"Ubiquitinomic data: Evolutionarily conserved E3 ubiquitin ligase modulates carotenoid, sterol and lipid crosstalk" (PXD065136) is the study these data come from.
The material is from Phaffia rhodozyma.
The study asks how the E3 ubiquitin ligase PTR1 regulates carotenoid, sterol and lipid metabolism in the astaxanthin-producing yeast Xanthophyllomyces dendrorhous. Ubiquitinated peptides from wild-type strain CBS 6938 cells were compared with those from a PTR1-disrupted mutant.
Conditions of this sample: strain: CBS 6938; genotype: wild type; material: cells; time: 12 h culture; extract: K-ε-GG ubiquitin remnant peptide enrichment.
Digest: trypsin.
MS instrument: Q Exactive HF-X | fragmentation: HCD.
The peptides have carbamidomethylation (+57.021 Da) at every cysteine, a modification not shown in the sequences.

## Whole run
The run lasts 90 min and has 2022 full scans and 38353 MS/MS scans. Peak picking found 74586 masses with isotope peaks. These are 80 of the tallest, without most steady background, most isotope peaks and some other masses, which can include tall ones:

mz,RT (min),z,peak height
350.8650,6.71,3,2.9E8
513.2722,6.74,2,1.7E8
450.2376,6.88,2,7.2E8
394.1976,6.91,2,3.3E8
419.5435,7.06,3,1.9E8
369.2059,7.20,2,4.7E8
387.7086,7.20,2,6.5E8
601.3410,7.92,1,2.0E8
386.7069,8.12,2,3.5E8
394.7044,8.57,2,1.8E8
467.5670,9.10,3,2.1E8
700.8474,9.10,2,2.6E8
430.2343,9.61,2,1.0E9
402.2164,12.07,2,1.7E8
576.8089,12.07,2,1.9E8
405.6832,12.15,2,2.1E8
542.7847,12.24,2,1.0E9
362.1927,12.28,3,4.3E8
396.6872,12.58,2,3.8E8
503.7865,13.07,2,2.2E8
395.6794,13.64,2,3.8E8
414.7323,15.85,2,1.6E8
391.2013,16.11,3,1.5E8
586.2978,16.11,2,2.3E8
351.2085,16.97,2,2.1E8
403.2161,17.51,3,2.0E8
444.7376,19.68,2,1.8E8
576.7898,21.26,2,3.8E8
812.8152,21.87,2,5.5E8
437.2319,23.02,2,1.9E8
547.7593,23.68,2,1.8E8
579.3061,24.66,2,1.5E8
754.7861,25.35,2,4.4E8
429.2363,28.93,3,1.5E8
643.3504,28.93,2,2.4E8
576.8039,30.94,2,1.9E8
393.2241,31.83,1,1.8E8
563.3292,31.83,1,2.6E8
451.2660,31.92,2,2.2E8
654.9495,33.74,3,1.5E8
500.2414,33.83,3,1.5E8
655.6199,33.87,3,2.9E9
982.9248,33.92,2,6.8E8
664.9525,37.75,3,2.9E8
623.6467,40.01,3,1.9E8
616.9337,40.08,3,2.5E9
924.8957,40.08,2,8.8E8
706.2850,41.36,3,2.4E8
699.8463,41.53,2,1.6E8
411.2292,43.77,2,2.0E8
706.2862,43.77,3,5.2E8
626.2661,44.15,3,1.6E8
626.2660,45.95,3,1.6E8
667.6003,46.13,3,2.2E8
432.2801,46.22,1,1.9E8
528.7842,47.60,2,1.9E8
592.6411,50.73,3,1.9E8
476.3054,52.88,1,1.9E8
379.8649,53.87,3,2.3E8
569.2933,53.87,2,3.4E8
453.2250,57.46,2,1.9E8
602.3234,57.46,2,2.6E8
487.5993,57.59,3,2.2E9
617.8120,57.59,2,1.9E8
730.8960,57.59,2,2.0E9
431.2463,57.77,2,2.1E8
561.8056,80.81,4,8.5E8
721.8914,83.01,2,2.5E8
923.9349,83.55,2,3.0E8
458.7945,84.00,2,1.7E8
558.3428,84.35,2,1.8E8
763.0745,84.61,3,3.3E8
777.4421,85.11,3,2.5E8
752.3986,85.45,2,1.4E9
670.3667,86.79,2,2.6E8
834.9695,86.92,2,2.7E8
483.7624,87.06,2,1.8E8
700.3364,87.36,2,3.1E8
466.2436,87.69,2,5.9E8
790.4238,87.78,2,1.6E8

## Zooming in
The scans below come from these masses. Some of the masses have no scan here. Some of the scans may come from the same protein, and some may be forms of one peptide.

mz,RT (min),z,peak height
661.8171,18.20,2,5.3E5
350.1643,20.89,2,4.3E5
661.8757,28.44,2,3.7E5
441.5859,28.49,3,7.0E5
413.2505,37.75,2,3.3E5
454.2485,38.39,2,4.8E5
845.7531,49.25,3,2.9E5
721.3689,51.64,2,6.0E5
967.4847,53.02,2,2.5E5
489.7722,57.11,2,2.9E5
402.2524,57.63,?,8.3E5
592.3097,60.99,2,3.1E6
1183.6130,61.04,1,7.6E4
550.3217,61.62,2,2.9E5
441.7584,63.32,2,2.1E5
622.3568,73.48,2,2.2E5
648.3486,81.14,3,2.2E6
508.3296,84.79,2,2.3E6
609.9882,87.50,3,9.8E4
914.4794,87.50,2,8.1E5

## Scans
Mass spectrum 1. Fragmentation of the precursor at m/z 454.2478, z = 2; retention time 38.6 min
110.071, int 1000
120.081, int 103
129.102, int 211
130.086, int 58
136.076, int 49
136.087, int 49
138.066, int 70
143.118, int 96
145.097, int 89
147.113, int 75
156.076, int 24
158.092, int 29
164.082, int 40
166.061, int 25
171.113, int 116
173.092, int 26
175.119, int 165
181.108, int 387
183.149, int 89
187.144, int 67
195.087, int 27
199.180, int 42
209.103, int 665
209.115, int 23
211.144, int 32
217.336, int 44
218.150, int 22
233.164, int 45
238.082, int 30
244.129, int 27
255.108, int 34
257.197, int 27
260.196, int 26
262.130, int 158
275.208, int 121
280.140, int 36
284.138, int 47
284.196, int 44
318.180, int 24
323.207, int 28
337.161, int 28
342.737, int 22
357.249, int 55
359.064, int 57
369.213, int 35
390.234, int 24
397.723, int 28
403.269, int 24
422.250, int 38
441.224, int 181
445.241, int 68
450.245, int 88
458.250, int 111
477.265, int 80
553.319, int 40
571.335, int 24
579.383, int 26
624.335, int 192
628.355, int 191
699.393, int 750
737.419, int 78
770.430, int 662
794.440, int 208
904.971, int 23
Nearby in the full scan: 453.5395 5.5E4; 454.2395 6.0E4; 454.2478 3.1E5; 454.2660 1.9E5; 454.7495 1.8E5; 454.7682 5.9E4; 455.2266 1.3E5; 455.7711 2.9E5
Suggested sequence: HAAGLPWR (0.99)
Matched peaks: 110.071: Imm-H, 158.092: y1-NH3, 175.119: y1, 181.108: a2, 183.149: int. LP-CO, 209.103: b2, 211.144: int. LP, 262.130: b3-H2O, 280.140: b3, 284.138: int. PW, 337.161: b4, 422.250: a5, 441.224: y3-NH3, 445.241: prec-H2O++, 450.245: b5, 458.250: y3, 571.335: y4, 628.355: y5, 699.393: y6, 770.430: y7
Likely co-fragmented peptide: LGLFSDKK [z=2] - 147.113: y1, 171.113: b2, 275.208: y2, 284.196: b3, 390.234: y3, 477.265: y4, 624.335: y5, 737.419: y6, 794.440: y7

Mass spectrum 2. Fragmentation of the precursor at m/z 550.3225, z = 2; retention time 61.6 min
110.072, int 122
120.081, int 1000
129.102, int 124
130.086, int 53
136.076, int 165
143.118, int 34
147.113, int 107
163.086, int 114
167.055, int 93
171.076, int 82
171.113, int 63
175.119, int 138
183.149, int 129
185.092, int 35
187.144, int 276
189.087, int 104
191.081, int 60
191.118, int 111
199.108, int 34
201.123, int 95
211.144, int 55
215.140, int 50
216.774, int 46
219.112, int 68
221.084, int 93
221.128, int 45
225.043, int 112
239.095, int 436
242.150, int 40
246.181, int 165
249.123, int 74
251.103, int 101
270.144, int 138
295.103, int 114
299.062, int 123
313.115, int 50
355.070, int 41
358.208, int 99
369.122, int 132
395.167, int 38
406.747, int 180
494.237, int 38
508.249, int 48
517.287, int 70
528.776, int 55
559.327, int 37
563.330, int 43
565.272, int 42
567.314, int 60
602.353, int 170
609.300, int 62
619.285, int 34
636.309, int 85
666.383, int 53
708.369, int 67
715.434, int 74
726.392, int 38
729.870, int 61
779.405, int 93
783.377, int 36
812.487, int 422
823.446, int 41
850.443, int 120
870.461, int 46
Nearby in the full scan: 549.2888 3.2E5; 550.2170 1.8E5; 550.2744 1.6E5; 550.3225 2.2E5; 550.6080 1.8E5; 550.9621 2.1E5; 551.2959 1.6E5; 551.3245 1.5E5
Suggested sequence: TSVPIGGLEVK (0.99)
Matched peaks: 129.102: y1-H2O, 130.086: y1-NH3, 147.113: y1, 171.076: b2-H2O, 189.087: b2, 246.181: y2, 270.144: b3-H2O, 406.747: y8++, 567.314: int. PIGGLE, 602.353: y6, 715.434: y7, 812.487: y8

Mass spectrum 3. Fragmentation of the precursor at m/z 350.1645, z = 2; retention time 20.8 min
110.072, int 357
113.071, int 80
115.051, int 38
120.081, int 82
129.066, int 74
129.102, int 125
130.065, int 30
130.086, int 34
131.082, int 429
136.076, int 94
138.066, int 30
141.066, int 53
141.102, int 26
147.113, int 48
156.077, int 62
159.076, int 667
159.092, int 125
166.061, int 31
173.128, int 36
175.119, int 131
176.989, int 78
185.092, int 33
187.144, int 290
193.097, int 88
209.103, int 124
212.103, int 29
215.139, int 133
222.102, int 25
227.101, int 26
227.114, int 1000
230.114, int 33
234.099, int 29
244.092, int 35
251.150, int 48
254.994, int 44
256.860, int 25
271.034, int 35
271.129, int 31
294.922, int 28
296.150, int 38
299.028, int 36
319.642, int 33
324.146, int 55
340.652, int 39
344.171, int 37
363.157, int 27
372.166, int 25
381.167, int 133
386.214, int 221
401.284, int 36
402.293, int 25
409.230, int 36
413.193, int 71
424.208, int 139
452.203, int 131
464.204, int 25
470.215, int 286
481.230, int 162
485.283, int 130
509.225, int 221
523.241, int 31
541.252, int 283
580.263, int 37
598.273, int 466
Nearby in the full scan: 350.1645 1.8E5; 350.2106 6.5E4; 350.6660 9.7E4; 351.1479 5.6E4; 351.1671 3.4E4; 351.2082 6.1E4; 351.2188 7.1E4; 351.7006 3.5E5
Suggested sequence: TGAGWHA (0.80)
Matched peaks: 110.072: Imm-H, 129.066: int. GA, 131.082: a2, 141.066: b2-H2O, 159.076: b2, 159.092: Imm-W, 209.103: y2-H2O, 212.103: b3-H2O, 227.114: y2, 230.114: b3, 271.129: y5++, 296.150: int. WH-CO, 324.146: int. WH, 372.166: int. GAGW, 381.167: int. GWH, 413.193: y3, 452.203: y4-H2O, 470.215: y4, 541.252: y5, 598.273: y6

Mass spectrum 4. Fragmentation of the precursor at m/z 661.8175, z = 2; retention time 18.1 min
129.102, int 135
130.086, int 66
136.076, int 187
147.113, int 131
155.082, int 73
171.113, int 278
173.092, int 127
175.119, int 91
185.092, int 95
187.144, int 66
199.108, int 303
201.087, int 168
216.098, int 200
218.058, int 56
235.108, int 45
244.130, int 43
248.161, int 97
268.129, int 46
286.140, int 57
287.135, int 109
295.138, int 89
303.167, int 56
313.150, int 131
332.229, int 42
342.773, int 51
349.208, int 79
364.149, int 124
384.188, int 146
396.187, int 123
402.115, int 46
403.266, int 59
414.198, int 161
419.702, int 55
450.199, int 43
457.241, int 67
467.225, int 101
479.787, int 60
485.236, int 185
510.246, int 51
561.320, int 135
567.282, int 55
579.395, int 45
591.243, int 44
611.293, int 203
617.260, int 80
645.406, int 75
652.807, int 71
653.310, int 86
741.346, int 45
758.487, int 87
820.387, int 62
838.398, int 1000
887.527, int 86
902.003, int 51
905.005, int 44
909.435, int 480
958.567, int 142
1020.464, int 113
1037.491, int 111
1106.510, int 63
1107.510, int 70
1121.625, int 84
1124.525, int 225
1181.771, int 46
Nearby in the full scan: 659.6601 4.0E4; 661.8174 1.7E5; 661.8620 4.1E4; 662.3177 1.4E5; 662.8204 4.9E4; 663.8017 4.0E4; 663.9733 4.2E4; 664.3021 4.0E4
Suggested sequence: TPSQAPSSSMTTK (0.99)
Matched peaks: 129.102: y1-H2O, 130.086: y1-NH3, 147.113: y1, 171.113: a2, 185.092: int. PS, 199.108: b2, 216.098: int. SQ, 248.161: y2, 268.129: b3-H2O, 286.140: b3, 287.135: int. SQA, 295.138: int. PSQ-H2O, 313.150: int. PSQ, 349.208: y3, 384.188: int. PSQA, 396.187: b4-H2O, 414.198: b4, 419.702: y8++, 457.241: a5, 467.225: b5-H2O, 485.236: b5, 510.246: y10-H2O++, 567.282: y5, 591.243: int. PSSSMT, 611.293: y12++, 652.807: prec-H2O++, 653.310: prec-NH3++, 741.346: y7, 820.387: y8-H2O, 838.398: y8, 909.435: y9, 1020.464: y10-NH3, 1037.491: y10, 1106.510: y11-H2O, 1107.510: y11-H2O M+1, 1124.525: y11

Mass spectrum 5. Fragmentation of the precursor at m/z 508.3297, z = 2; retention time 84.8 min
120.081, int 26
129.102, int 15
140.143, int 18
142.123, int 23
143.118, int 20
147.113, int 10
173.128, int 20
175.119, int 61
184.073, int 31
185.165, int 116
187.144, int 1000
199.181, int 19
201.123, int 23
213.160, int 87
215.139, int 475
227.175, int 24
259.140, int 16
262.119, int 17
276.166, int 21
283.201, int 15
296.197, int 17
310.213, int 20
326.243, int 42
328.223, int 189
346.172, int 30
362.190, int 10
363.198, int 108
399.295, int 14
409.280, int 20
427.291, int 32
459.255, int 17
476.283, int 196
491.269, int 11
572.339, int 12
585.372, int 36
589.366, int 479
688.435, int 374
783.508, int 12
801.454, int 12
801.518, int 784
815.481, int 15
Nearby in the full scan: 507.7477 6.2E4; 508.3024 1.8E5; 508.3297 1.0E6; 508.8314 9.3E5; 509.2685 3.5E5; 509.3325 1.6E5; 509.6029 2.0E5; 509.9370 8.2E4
Suggested sequence: TILVLLSTR (0.99)
Matched peaks: 173.128: int. LS-CO, 175.119: y1, 185.165: int. LV-CO, 187.144: a2, 199.181: int. IL-CO, 201.123: int. LS, 213.160: int. LV, 215.139: b2, 227.175: int. IL, 259.140: y2-NH3, 276.166: y2, 310.213: b3-H2O, 326.243: int. ILV, 328.223: b3, 346.172: y3-NH3, 363.198: y3, 399.295: a4, 409.280: b4-H2O, 427.291: b4, 459.255: y4-NH3, 476.283: y4, 572.339: y5-NH3, 589.366: y5, 688.435: y6, 783.508: y7-H2O, 801.518: y7

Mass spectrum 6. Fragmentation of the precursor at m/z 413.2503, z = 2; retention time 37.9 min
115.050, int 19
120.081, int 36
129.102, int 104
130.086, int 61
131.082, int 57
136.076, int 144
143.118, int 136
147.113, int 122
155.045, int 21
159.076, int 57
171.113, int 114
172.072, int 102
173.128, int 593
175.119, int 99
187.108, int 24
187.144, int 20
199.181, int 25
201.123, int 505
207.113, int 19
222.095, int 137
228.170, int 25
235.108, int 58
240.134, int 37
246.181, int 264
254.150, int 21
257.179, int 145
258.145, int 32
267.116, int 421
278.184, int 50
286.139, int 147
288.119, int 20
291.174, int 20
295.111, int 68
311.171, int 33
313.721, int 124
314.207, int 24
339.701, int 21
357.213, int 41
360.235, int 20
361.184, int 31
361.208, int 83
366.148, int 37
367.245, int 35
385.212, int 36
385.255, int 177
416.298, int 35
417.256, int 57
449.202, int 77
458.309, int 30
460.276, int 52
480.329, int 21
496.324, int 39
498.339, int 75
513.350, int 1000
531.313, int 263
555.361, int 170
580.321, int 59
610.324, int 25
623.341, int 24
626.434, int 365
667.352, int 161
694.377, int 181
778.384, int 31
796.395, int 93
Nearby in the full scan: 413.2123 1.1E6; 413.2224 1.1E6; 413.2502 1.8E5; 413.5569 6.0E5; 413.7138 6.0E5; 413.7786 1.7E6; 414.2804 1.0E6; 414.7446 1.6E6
Suggested sequence: GNVPALVR (0.90)
Matched peaks: 155.045: b2-NH3, 172.072: b2, 175.119: y1, 278.184: y5++, 458.309: y4, 555.361: y5
Likely co-fragmented peptide: MYAVDVK [z=2] - 147.113: y1, 246.181: y2, 295.111: b2, 361.208: y3, 366.148: b3, 460.276: y4, 531.313: y5, 694.377: y6

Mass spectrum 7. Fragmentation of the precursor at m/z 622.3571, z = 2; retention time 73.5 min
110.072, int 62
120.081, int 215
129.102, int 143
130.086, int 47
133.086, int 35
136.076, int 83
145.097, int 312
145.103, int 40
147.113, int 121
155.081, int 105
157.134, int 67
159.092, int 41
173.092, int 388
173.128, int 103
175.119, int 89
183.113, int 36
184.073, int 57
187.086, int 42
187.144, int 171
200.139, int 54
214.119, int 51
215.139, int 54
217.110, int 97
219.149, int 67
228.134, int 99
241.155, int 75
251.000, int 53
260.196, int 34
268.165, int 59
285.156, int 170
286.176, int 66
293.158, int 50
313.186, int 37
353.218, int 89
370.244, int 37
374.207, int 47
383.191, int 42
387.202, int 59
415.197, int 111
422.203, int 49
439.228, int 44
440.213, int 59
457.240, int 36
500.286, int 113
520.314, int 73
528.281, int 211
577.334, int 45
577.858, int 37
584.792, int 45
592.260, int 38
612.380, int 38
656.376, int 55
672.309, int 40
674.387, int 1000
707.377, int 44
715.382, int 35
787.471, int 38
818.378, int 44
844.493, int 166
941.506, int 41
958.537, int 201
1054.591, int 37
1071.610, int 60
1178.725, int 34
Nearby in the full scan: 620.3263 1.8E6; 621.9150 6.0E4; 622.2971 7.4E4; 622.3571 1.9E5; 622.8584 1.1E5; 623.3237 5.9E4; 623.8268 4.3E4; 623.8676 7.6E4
Suggested sequence: TALNGLPGPYIK (0.99)
Matched peaks: 129.102: y1-H2O, 130.086: y1-NH3, 136.076: Imm-Y, 145.097: a2, 147.113: y1, 155.081: b2-H2O, 173.092: b2, 200.139: int. LN-CO, 228.134: int. LN, 260.196: y2, 268.165: b3-H2O, 285.156: int. LNG, 286.176: b3, 374.207: int. PYI, 383.191: b4-NH3, 415.197: int. PGPY, 439.228: b5-H2O, 440.213: b5-NH3, 457.240: b5, 520.314: y4, 528.281: int. PGPYI, 577.334: y5, 674.387: y6, 707.377: b8-NH3, 787.471: y7, 844.493: y8, 941.506: y9-NH3, 958.537: y9, 1054.591: y10-NH3, 1071.610: y10

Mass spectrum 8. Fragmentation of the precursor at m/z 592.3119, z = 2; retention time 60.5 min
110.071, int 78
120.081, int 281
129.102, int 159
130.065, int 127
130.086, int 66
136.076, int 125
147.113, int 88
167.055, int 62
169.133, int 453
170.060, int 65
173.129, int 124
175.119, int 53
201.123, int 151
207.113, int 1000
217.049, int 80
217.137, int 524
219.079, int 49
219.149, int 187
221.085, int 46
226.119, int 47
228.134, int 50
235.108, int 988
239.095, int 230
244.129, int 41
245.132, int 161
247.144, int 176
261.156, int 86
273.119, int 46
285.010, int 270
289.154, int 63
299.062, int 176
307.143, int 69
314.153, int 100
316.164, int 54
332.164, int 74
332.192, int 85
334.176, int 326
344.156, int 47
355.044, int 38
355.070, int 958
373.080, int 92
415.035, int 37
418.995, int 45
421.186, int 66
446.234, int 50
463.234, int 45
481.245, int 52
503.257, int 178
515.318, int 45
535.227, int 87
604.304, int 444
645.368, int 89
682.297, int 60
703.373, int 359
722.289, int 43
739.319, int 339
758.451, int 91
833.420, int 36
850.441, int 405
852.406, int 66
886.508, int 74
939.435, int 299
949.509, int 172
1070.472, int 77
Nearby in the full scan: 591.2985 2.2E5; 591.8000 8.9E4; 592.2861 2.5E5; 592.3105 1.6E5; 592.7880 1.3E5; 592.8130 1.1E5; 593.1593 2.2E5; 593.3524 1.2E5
Suggested sequence: SFVFVTGNANK (0.99)
Matched peaks: 120.081: Imm-F, 129.102: y1-H2O, 130.086: y1-NH3, 147.113: y1, 173.129: int. VT-CO, 201.123: int. VT, 207.113: a2, 219.149: int. FV-CO, 235.108: b2, 244.129: y2-NH3, 247.144: int. FV, 261.156: y2, 273.119: int. TGN, 316.164: b3-H2O, 332.192: y3, 334.176: b3, 344.156: int. TGNA, 446.234: y4, 463.234: b4-H2O, 481.245: b4, 503.257: y5, 604.304: y6, 703.373: y7, 833.420: y8-NH3, 850.441: y8, 949.509: y9
Likely co-fragmented peptide: IMSIGFNNCK [z=2] - 245.132: b2, 307.143: y2, 332.164: b3, 421.186: y3, 535.227: y4, 682.297: y5, 739.319: y6, 852.406: y7, 939.435: y8, 1070.472: y9

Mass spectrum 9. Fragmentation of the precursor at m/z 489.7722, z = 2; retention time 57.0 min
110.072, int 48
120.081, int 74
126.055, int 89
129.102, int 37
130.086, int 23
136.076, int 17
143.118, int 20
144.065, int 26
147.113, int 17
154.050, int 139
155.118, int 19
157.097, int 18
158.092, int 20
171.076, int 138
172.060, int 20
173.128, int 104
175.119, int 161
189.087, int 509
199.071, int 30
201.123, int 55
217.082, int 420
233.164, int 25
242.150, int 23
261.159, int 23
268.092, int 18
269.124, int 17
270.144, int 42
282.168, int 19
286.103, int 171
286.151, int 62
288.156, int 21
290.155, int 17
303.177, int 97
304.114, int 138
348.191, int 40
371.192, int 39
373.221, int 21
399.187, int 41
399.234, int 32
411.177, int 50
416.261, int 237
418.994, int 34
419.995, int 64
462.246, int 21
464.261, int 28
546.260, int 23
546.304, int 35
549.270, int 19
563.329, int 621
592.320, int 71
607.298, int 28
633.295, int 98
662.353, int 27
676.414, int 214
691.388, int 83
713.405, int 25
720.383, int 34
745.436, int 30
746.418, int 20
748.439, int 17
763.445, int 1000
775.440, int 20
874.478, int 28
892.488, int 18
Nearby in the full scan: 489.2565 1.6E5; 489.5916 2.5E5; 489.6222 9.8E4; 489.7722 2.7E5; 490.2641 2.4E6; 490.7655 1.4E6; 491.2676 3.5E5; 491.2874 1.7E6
Suggested sequence: SSIVQAAFR (0.70); else STVLKQM[Oxidation]R (0.15)
Matched peaks (first sequence): 120.081: Imm-F, 158.092: y1-NH3, 175.119: y1, 270.144: b3-H2O, 288.156: b3, 464.261: y4, 592.320: y5, 691.388: y6, 874.478: y8-NH3
Likely co-fragmented peptide: SESLFLQR [z=2] - 217.082: b2, 303.177: y2, 304.114: b3, 416.261: y3, 563.329: y4, 676.414: y5, 763.445: y6, 892.488: y7

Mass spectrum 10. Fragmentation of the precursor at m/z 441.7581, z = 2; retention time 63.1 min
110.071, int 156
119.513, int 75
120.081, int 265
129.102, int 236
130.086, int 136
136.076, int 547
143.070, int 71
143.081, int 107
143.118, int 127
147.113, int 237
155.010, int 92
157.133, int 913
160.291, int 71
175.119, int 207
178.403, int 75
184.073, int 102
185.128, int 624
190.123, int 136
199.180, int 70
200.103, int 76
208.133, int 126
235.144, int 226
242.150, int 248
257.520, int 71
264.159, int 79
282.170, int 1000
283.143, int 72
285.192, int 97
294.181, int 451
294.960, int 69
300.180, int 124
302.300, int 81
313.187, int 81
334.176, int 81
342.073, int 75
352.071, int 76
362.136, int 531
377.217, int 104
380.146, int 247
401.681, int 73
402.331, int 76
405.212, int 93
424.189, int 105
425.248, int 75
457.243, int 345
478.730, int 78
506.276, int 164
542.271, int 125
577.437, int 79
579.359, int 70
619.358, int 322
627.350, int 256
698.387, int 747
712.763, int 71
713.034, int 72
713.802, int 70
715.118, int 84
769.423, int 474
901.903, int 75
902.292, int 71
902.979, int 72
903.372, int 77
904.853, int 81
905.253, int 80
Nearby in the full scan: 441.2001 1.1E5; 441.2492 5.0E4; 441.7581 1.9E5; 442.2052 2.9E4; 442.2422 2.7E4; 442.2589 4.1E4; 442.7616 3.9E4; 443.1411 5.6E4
Suggested sequence: LAAGIYFK (0.99)
Matched peaks: 120.081: Imm-F, 129.102: y1-H2O, 130.086: y1-NH3, 136.076: Imm-Y, 143.081: int. AA, 147.113: y1, 157.133: a2, 185.128: b2, 200.103: int. AAG, 242.150: int. AGI, 285.192: a4, 294.181: y2, 313.187: b4, 334.176: int. GIY, 405.212: int. AGIY, 457.243: y3, 627.350: y5, 698.387: y6, 769.423: y7

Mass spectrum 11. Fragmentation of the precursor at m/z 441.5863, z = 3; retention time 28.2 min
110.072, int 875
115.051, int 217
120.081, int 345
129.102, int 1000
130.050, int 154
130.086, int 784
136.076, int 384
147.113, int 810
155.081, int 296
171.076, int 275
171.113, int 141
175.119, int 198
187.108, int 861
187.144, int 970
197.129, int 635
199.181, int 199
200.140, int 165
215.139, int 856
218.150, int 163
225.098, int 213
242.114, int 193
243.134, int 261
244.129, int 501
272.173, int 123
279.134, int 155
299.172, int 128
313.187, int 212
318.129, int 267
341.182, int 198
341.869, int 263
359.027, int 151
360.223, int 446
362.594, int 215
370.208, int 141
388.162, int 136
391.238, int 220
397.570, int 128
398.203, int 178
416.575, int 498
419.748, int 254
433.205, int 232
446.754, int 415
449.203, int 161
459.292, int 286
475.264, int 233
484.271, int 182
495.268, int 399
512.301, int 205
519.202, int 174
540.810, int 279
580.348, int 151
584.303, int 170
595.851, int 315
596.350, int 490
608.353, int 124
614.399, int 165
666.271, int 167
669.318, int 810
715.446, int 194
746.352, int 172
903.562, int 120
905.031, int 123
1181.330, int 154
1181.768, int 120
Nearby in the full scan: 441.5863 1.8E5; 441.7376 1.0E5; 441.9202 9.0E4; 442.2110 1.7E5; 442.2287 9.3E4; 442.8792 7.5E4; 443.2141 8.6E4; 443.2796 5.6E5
Suggested sequence: ELLEK[GG]HVGGVK (0.99)
Matched peaks: 110.072: Imm-H, 129.102: y1-H2O, 130.086: y1-NH3, 147.113: y1, 215.139: a2, 243.134: b2, 313.187: int. VGGV, 360.223: y4, 419.748: y7++, 459.292: y5, 475.264: y8-H2O++, 484.271: y8++, 540.810: y9++, 596.350: y6
Likely co-fragmented peptide: HSYMFAK [z=2] - 218.150: y2, 225.098: b2, 388.162: b3, 519.202: b4, 666.271: b5, 746.352: y6

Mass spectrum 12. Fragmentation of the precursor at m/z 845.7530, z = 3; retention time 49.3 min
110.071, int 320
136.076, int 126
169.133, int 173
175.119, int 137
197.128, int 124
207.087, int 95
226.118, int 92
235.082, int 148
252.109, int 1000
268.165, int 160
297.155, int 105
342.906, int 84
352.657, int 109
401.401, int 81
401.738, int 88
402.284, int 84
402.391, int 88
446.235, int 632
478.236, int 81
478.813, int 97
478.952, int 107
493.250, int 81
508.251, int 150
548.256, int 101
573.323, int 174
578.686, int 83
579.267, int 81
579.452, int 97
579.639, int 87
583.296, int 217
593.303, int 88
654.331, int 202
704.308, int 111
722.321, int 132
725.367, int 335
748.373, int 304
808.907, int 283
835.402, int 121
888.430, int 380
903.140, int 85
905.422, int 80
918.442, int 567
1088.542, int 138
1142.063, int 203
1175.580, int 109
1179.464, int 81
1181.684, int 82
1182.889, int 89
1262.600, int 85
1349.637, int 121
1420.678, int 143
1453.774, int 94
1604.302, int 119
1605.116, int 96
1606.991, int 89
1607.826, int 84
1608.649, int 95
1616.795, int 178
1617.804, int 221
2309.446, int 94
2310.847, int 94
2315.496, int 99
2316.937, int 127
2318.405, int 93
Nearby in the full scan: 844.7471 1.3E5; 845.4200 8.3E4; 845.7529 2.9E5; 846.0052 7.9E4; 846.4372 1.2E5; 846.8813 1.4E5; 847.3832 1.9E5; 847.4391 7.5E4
Suggested sequence: HNPAQSSPVPVASSSSLYAAHPSSR as its M+1 isotope (0.99)
Matched peaks: 110.071: Imm-H, 136.076: Imm-Y, 169.133: int. PV-CO, 175.119: y1, 197.128: int. PV, 235.082: b2-NH3, 252.109: b2, 268.165: int. PVA, 297.155: int. PAQ, 352.657: b7-H2O++, 446.235: y4, 508.251: b10++, 548.256: b5, 583.296: y5, 593.303: b12++, 654.331: y6, 704.308: b7-H2O, 722.321: b7, 725.367: y7, 808.907: y16++, 888.430: y8, 918.442: b9, 1088.542: y10, 1142.063: y23++, 1175.580: y11, 1262.600: y12, 1349.637: y13, 1420.678: y14, 1616.795: y16, 1617.804: y16 M+1

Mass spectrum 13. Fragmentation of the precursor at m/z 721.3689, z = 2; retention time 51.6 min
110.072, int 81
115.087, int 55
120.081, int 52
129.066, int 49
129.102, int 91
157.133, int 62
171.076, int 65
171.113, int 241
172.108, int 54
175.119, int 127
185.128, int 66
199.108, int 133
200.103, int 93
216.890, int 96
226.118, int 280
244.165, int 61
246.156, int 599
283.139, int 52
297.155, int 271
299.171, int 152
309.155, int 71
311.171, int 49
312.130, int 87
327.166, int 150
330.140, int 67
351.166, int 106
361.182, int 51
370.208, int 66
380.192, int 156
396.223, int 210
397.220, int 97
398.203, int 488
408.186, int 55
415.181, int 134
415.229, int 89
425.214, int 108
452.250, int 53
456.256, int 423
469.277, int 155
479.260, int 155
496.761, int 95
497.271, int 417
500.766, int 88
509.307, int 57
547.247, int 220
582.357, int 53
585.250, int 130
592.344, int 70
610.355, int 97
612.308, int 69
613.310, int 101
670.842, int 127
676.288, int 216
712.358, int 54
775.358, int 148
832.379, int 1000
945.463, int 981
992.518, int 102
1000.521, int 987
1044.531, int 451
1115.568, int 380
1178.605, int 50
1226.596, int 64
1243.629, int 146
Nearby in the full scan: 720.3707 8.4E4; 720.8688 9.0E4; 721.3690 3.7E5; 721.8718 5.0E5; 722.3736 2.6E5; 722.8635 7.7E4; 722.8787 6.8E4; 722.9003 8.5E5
Suggested sequence: TPQAVLGVEGEDAR (0.99)
Matched peaks: 171.113: a2, 172.108: int. QA-CO, 175.119: y1, 199.108: b2, 200.103: int. QA, 226.118: int. PQ, 246.156: y2, 297.155: int. PQA, 299.171: a3, 309.155: b3-H2O, 327.166: b3, 361.182: y3, 370.208: a4, 380.192: b4-H2O, 396.223: int. PQAV, 398.203: b4, 415.181: int. VEGE, 469.277: a5, 479.260: b5-H2O, 497.271: b5, 509.307: int. PQAVL, 547.247: y5, 582.357: a6, 592.344: b6-H2O, 610.355: b6, 613.310: y12-H2O++, 670.842: y13++, 676.288: y6, 712.358: prec-H2O++, 775.358: y7, 832.379: y8, 945.463: y9, 1044.531: y10, 1115.568: y11, 1226.596: y12-NH3, 1243.629: y12

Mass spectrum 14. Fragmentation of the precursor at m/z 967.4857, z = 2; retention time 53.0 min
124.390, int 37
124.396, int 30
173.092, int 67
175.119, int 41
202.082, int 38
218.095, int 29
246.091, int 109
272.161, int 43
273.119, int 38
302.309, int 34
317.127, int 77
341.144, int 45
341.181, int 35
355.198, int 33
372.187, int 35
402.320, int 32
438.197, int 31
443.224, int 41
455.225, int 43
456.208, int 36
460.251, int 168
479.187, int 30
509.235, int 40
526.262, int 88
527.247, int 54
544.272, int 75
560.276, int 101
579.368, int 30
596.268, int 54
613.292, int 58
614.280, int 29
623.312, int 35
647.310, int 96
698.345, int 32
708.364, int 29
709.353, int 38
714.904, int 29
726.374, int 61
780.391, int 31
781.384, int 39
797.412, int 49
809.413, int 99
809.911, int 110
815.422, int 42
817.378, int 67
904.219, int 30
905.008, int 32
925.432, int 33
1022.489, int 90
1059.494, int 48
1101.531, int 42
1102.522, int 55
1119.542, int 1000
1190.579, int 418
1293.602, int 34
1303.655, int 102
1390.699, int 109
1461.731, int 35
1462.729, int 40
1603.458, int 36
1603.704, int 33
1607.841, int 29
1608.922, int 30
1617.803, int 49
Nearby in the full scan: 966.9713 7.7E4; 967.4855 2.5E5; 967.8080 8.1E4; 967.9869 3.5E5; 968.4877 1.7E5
Suggested sequence: TAVSNASIAPPGSSAYPSTR (0.99)
Matched peaks: 173.092: b2, 175.119: y1, 202.082: int. SN, 272.161: b3, 273.119: int. SNA, 341.181: b4-H2O, 372.187: int. AVSN, 443.224: y4-NH3, 455.225: b5-H2O, 456.208: b5-NH3, 460.251: y4, 526.262: b6-H2O, 527.247: b6-NH3, 544.272: b6, 560.276: y11++, 613.292: b7-H2O, 614.280: b7-NH3, 623.312: y5, 726.374: b8-H2O, 781.384: y7, 797.412: b9-H2O, 815.422: b9, 925.432: y9, 1022.489: y10, 1101.531: y11-H2O, 1102.522: y11-NH3, 1119.542: y11, 1190.579: y12, 1303.655: y13, 1390.699: y14, 1461.731: y15, 1462.729: y15 M+1

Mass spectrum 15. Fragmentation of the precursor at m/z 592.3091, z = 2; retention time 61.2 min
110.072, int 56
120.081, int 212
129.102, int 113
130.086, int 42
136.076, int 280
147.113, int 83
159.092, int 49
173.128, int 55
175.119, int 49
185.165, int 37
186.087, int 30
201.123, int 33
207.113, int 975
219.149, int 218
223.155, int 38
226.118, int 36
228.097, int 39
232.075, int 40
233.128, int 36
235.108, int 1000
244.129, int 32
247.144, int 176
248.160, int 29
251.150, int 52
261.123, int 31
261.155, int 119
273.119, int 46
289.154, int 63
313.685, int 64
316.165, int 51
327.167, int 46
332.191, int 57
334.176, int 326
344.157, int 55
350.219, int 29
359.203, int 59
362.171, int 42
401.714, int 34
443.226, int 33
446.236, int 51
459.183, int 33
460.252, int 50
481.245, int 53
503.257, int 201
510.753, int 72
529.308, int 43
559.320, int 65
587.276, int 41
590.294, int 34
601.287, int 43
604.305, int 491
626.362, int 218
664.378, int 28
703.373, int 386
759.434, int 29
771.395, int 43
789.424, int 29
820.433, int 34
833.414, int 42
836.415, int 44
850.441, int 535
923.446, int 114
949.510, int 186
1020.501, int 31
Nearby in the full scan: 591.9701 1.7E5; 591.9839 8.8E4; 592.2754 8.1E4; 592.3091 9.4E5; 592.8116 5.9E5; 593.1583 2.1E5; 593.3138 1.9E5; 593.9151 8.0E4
Same precursor as scan 8. The peaks in common include scan 8's y2, y3, y4, y5, y6, y7, y8 and y9.
Suggested sequence: SFVFVTGNANK (0.99)
Matched peaks: 120.081: Imm-F, 129.102: y1-H2O, 130.086: y1-NH3, 147.113: y1, 173.128: int. VT-CO, 186.087: int. NA, 201.123: int. VT, 207.113: a2, 219.149: int. FV-CO, 235.108: b2, 244.129: y2-NH3, 247.144: int. FV, 261.155: y2, 273.119: int. TGN, 316.165: b3-H2O, 332.191: y3, 334.176: b3, 344.157: int. TGNA, 446.236: y4, 481.245: b4, 503.257: y5, 587.276: y6-NH3, 604.305: y6, 703.373: y7, 833.414: y8-NH3, 850.441: y8, 949.510: y9

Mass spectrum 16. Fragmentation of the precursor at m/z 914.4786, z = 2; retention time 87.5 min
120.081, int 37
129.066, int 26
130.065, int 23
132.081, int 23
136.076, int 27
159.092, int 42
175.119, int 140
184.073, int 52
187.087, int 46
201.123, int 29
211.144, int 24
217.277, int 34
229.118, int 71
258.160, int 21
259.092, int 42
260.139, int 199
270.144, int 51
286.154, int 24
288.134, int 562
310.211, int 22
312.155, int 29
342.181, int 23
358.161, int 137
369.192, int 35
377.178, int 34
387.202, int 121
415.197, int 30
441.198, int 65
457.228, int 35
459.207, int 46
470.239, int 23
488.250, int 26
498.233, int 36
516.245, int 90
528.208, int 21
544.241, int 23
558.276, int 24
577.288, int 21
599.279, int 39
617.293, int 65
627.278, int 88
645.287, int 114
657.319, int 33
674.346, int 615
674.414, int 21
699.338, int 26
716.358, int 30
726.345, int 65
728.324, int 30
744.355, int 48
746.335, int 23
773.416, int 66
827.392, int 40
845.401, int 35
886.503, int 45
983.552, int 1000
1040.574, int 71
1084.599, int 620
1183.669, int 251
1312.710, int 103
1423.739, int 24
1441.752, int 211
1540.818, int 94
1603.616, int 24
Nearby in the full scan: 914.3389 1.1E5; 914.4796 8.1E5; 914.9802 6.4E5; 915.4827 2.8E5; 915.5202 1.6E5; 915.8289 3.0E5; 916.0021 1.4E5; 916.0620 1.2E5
Suggested sequence: TWVEEVTPLVPSLSDR (0.99)
Matched peaks: 159.092: Imm-W, 175.119: y1, 201.123: int. VT, 211.144: int. PL, 229.118: int. VE, 258.160: int. WV-CO, 259.092: int. EE, 260.139: a2, 286.154: int. WV, 288.134: b2, 310.211: int. PLV, 358.161: int. VEE, 369.192: b3-H2O, 377.178: y3, 387.202: b3, 415.197: int. WVE, 457.228: int. VEEV, 459.207: int. EEVT, 488.250: a4, 498.233: b4-H2O, 516.245: b4, 544.241: int. WVEE, 577.288: y5, 617.293: a5, 627.278: b5-H2O, 645.287: b5, 657.319: y6-NH3, 674.346: y6, 716.358: a6, 726.345: b6-H2O, 744.355: b6, 773.416: y7, 827.392: b7-H2O, 845.401: b7, 886.503: y8, 983.552: y9, 1084.599: y10, 1183.669: y11, 1312.710: y12, 1423.739: y13-H2O, 1441.752: y13, 1540.818: y14

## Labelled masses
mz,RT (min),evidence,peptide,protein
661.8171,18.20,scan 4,TPSQAPSSSMTTK,Ap-domain-containing protein (A0A0F7SSE2)
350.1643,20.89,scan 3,TGAGWHA (uncertain),"Ap-domain-containing protein (A0A0F7SSE2), if the peptide is right"
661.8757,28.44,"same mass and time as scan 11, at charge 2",ELLEK[GG]HVGGVK,Sds3-like (A0A0F7SH68)
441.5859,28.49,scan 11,ELLEK[GG]HVGGVK,Sds3-like (A0A0F7SH68)
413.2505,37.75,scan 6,GNVPALVR,Nuclear export receptor CSE1/CAS (Importin beta superfamily) (A0A0F7SGM6)
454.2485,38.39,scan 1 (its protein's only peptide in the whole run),HAAGLPWR,Pentatricopeptide repeat (A0A0F7SVY2) (rests on one peptide)
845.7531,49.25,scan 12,HNPAQSSPVPVASSSSLYAAHPSSR as its M+1 isotope,Ap-domain-containing protein (A0A0F7SSE2)
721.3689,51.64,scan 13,TPQAVLGVEGEDAR,Zinc finger protein (A0A0F7SIG2)
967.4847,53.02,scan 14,TAVSNASIAPPGSSAYPSTR,Sds3-like (A0A0F7SH68)
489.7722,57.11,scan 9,SSIVQAAFR (uncertain),"Ap-domain-containing protein (A0A0F7SSE2), if the peptide is right"
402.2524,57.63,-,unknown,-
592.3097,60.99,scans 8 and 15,SFVFVTGNANK,Inosine triphosphate pyrophosphatase (A0A0F7SQZ7)
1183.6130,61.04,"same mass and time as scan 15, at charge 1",SFVFVTGNANK,Inosine triphosphate pyrophosphatase (A0A0F7SQZ7)
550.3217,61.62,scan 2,TSVPIGGLEVK,Sds3-like (A0A0F7SH68)
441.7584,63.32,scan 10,LAAGIYFK,Nuclear export receptor CSE1/CAS (Importin beta superfamily) (A0A0F7SGM6)
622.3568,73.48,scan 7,TALNGLPGPYIK,Inosine triphosphate pyrophosphatase (A0A0F7SQZ7)
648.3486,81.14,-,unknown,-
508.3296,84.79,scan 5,TILVLLSTR,Nuclear export receptor CSE1/CAS (Importin beta superfamily) (A0A0F7SGM6)
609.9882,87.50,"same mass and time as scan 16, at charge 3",TWVEEVTPLVPSLSDR,Nuclear export receptor CSE1/CAS (Importin beta superfamily) (A0A0F7SGM6)
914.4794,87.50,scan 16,TWVEEVTPLVPSLSDR,Nuclear export receptor CSE1/CAS (Importin beta superfamily) (A0A0F7SGM6)

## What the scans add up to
- Scans 2, 11 and 14: 3 peptides of Sds3-like (A0A0F7SH68, Phaffia rhodozyma). These scans cover residues 159-178, 342-352 and 473-483 of its 900 residues.
- Scans 4 and 12: 2 peptides of Ap-domain-containing protein (A0A0F7SSE2, Phaffia rhodozyma). These scans cover residues 135-159 and 177-189 of its 502 residues. Scans 3 and 9 may belong here too.
- Scans 5, 6, 10 and 16: 4 peptides of Nuclear export receptor CSE1/CAS (Importin beta superfamily) (A0A0F7SGM6, Phaffia rhodozyma). These scans cover residues 57-64, 70-85, 718-725 and 786-794 of its 991 residues.
- Scans 7, 8 and 15: 2 peptides of Inosine triphosphate pyrophosphatase (A0A0F7SQZ7, Phaffia rhodozyma). These scans cover residues 4-14 and 75-86 of its 192 residues.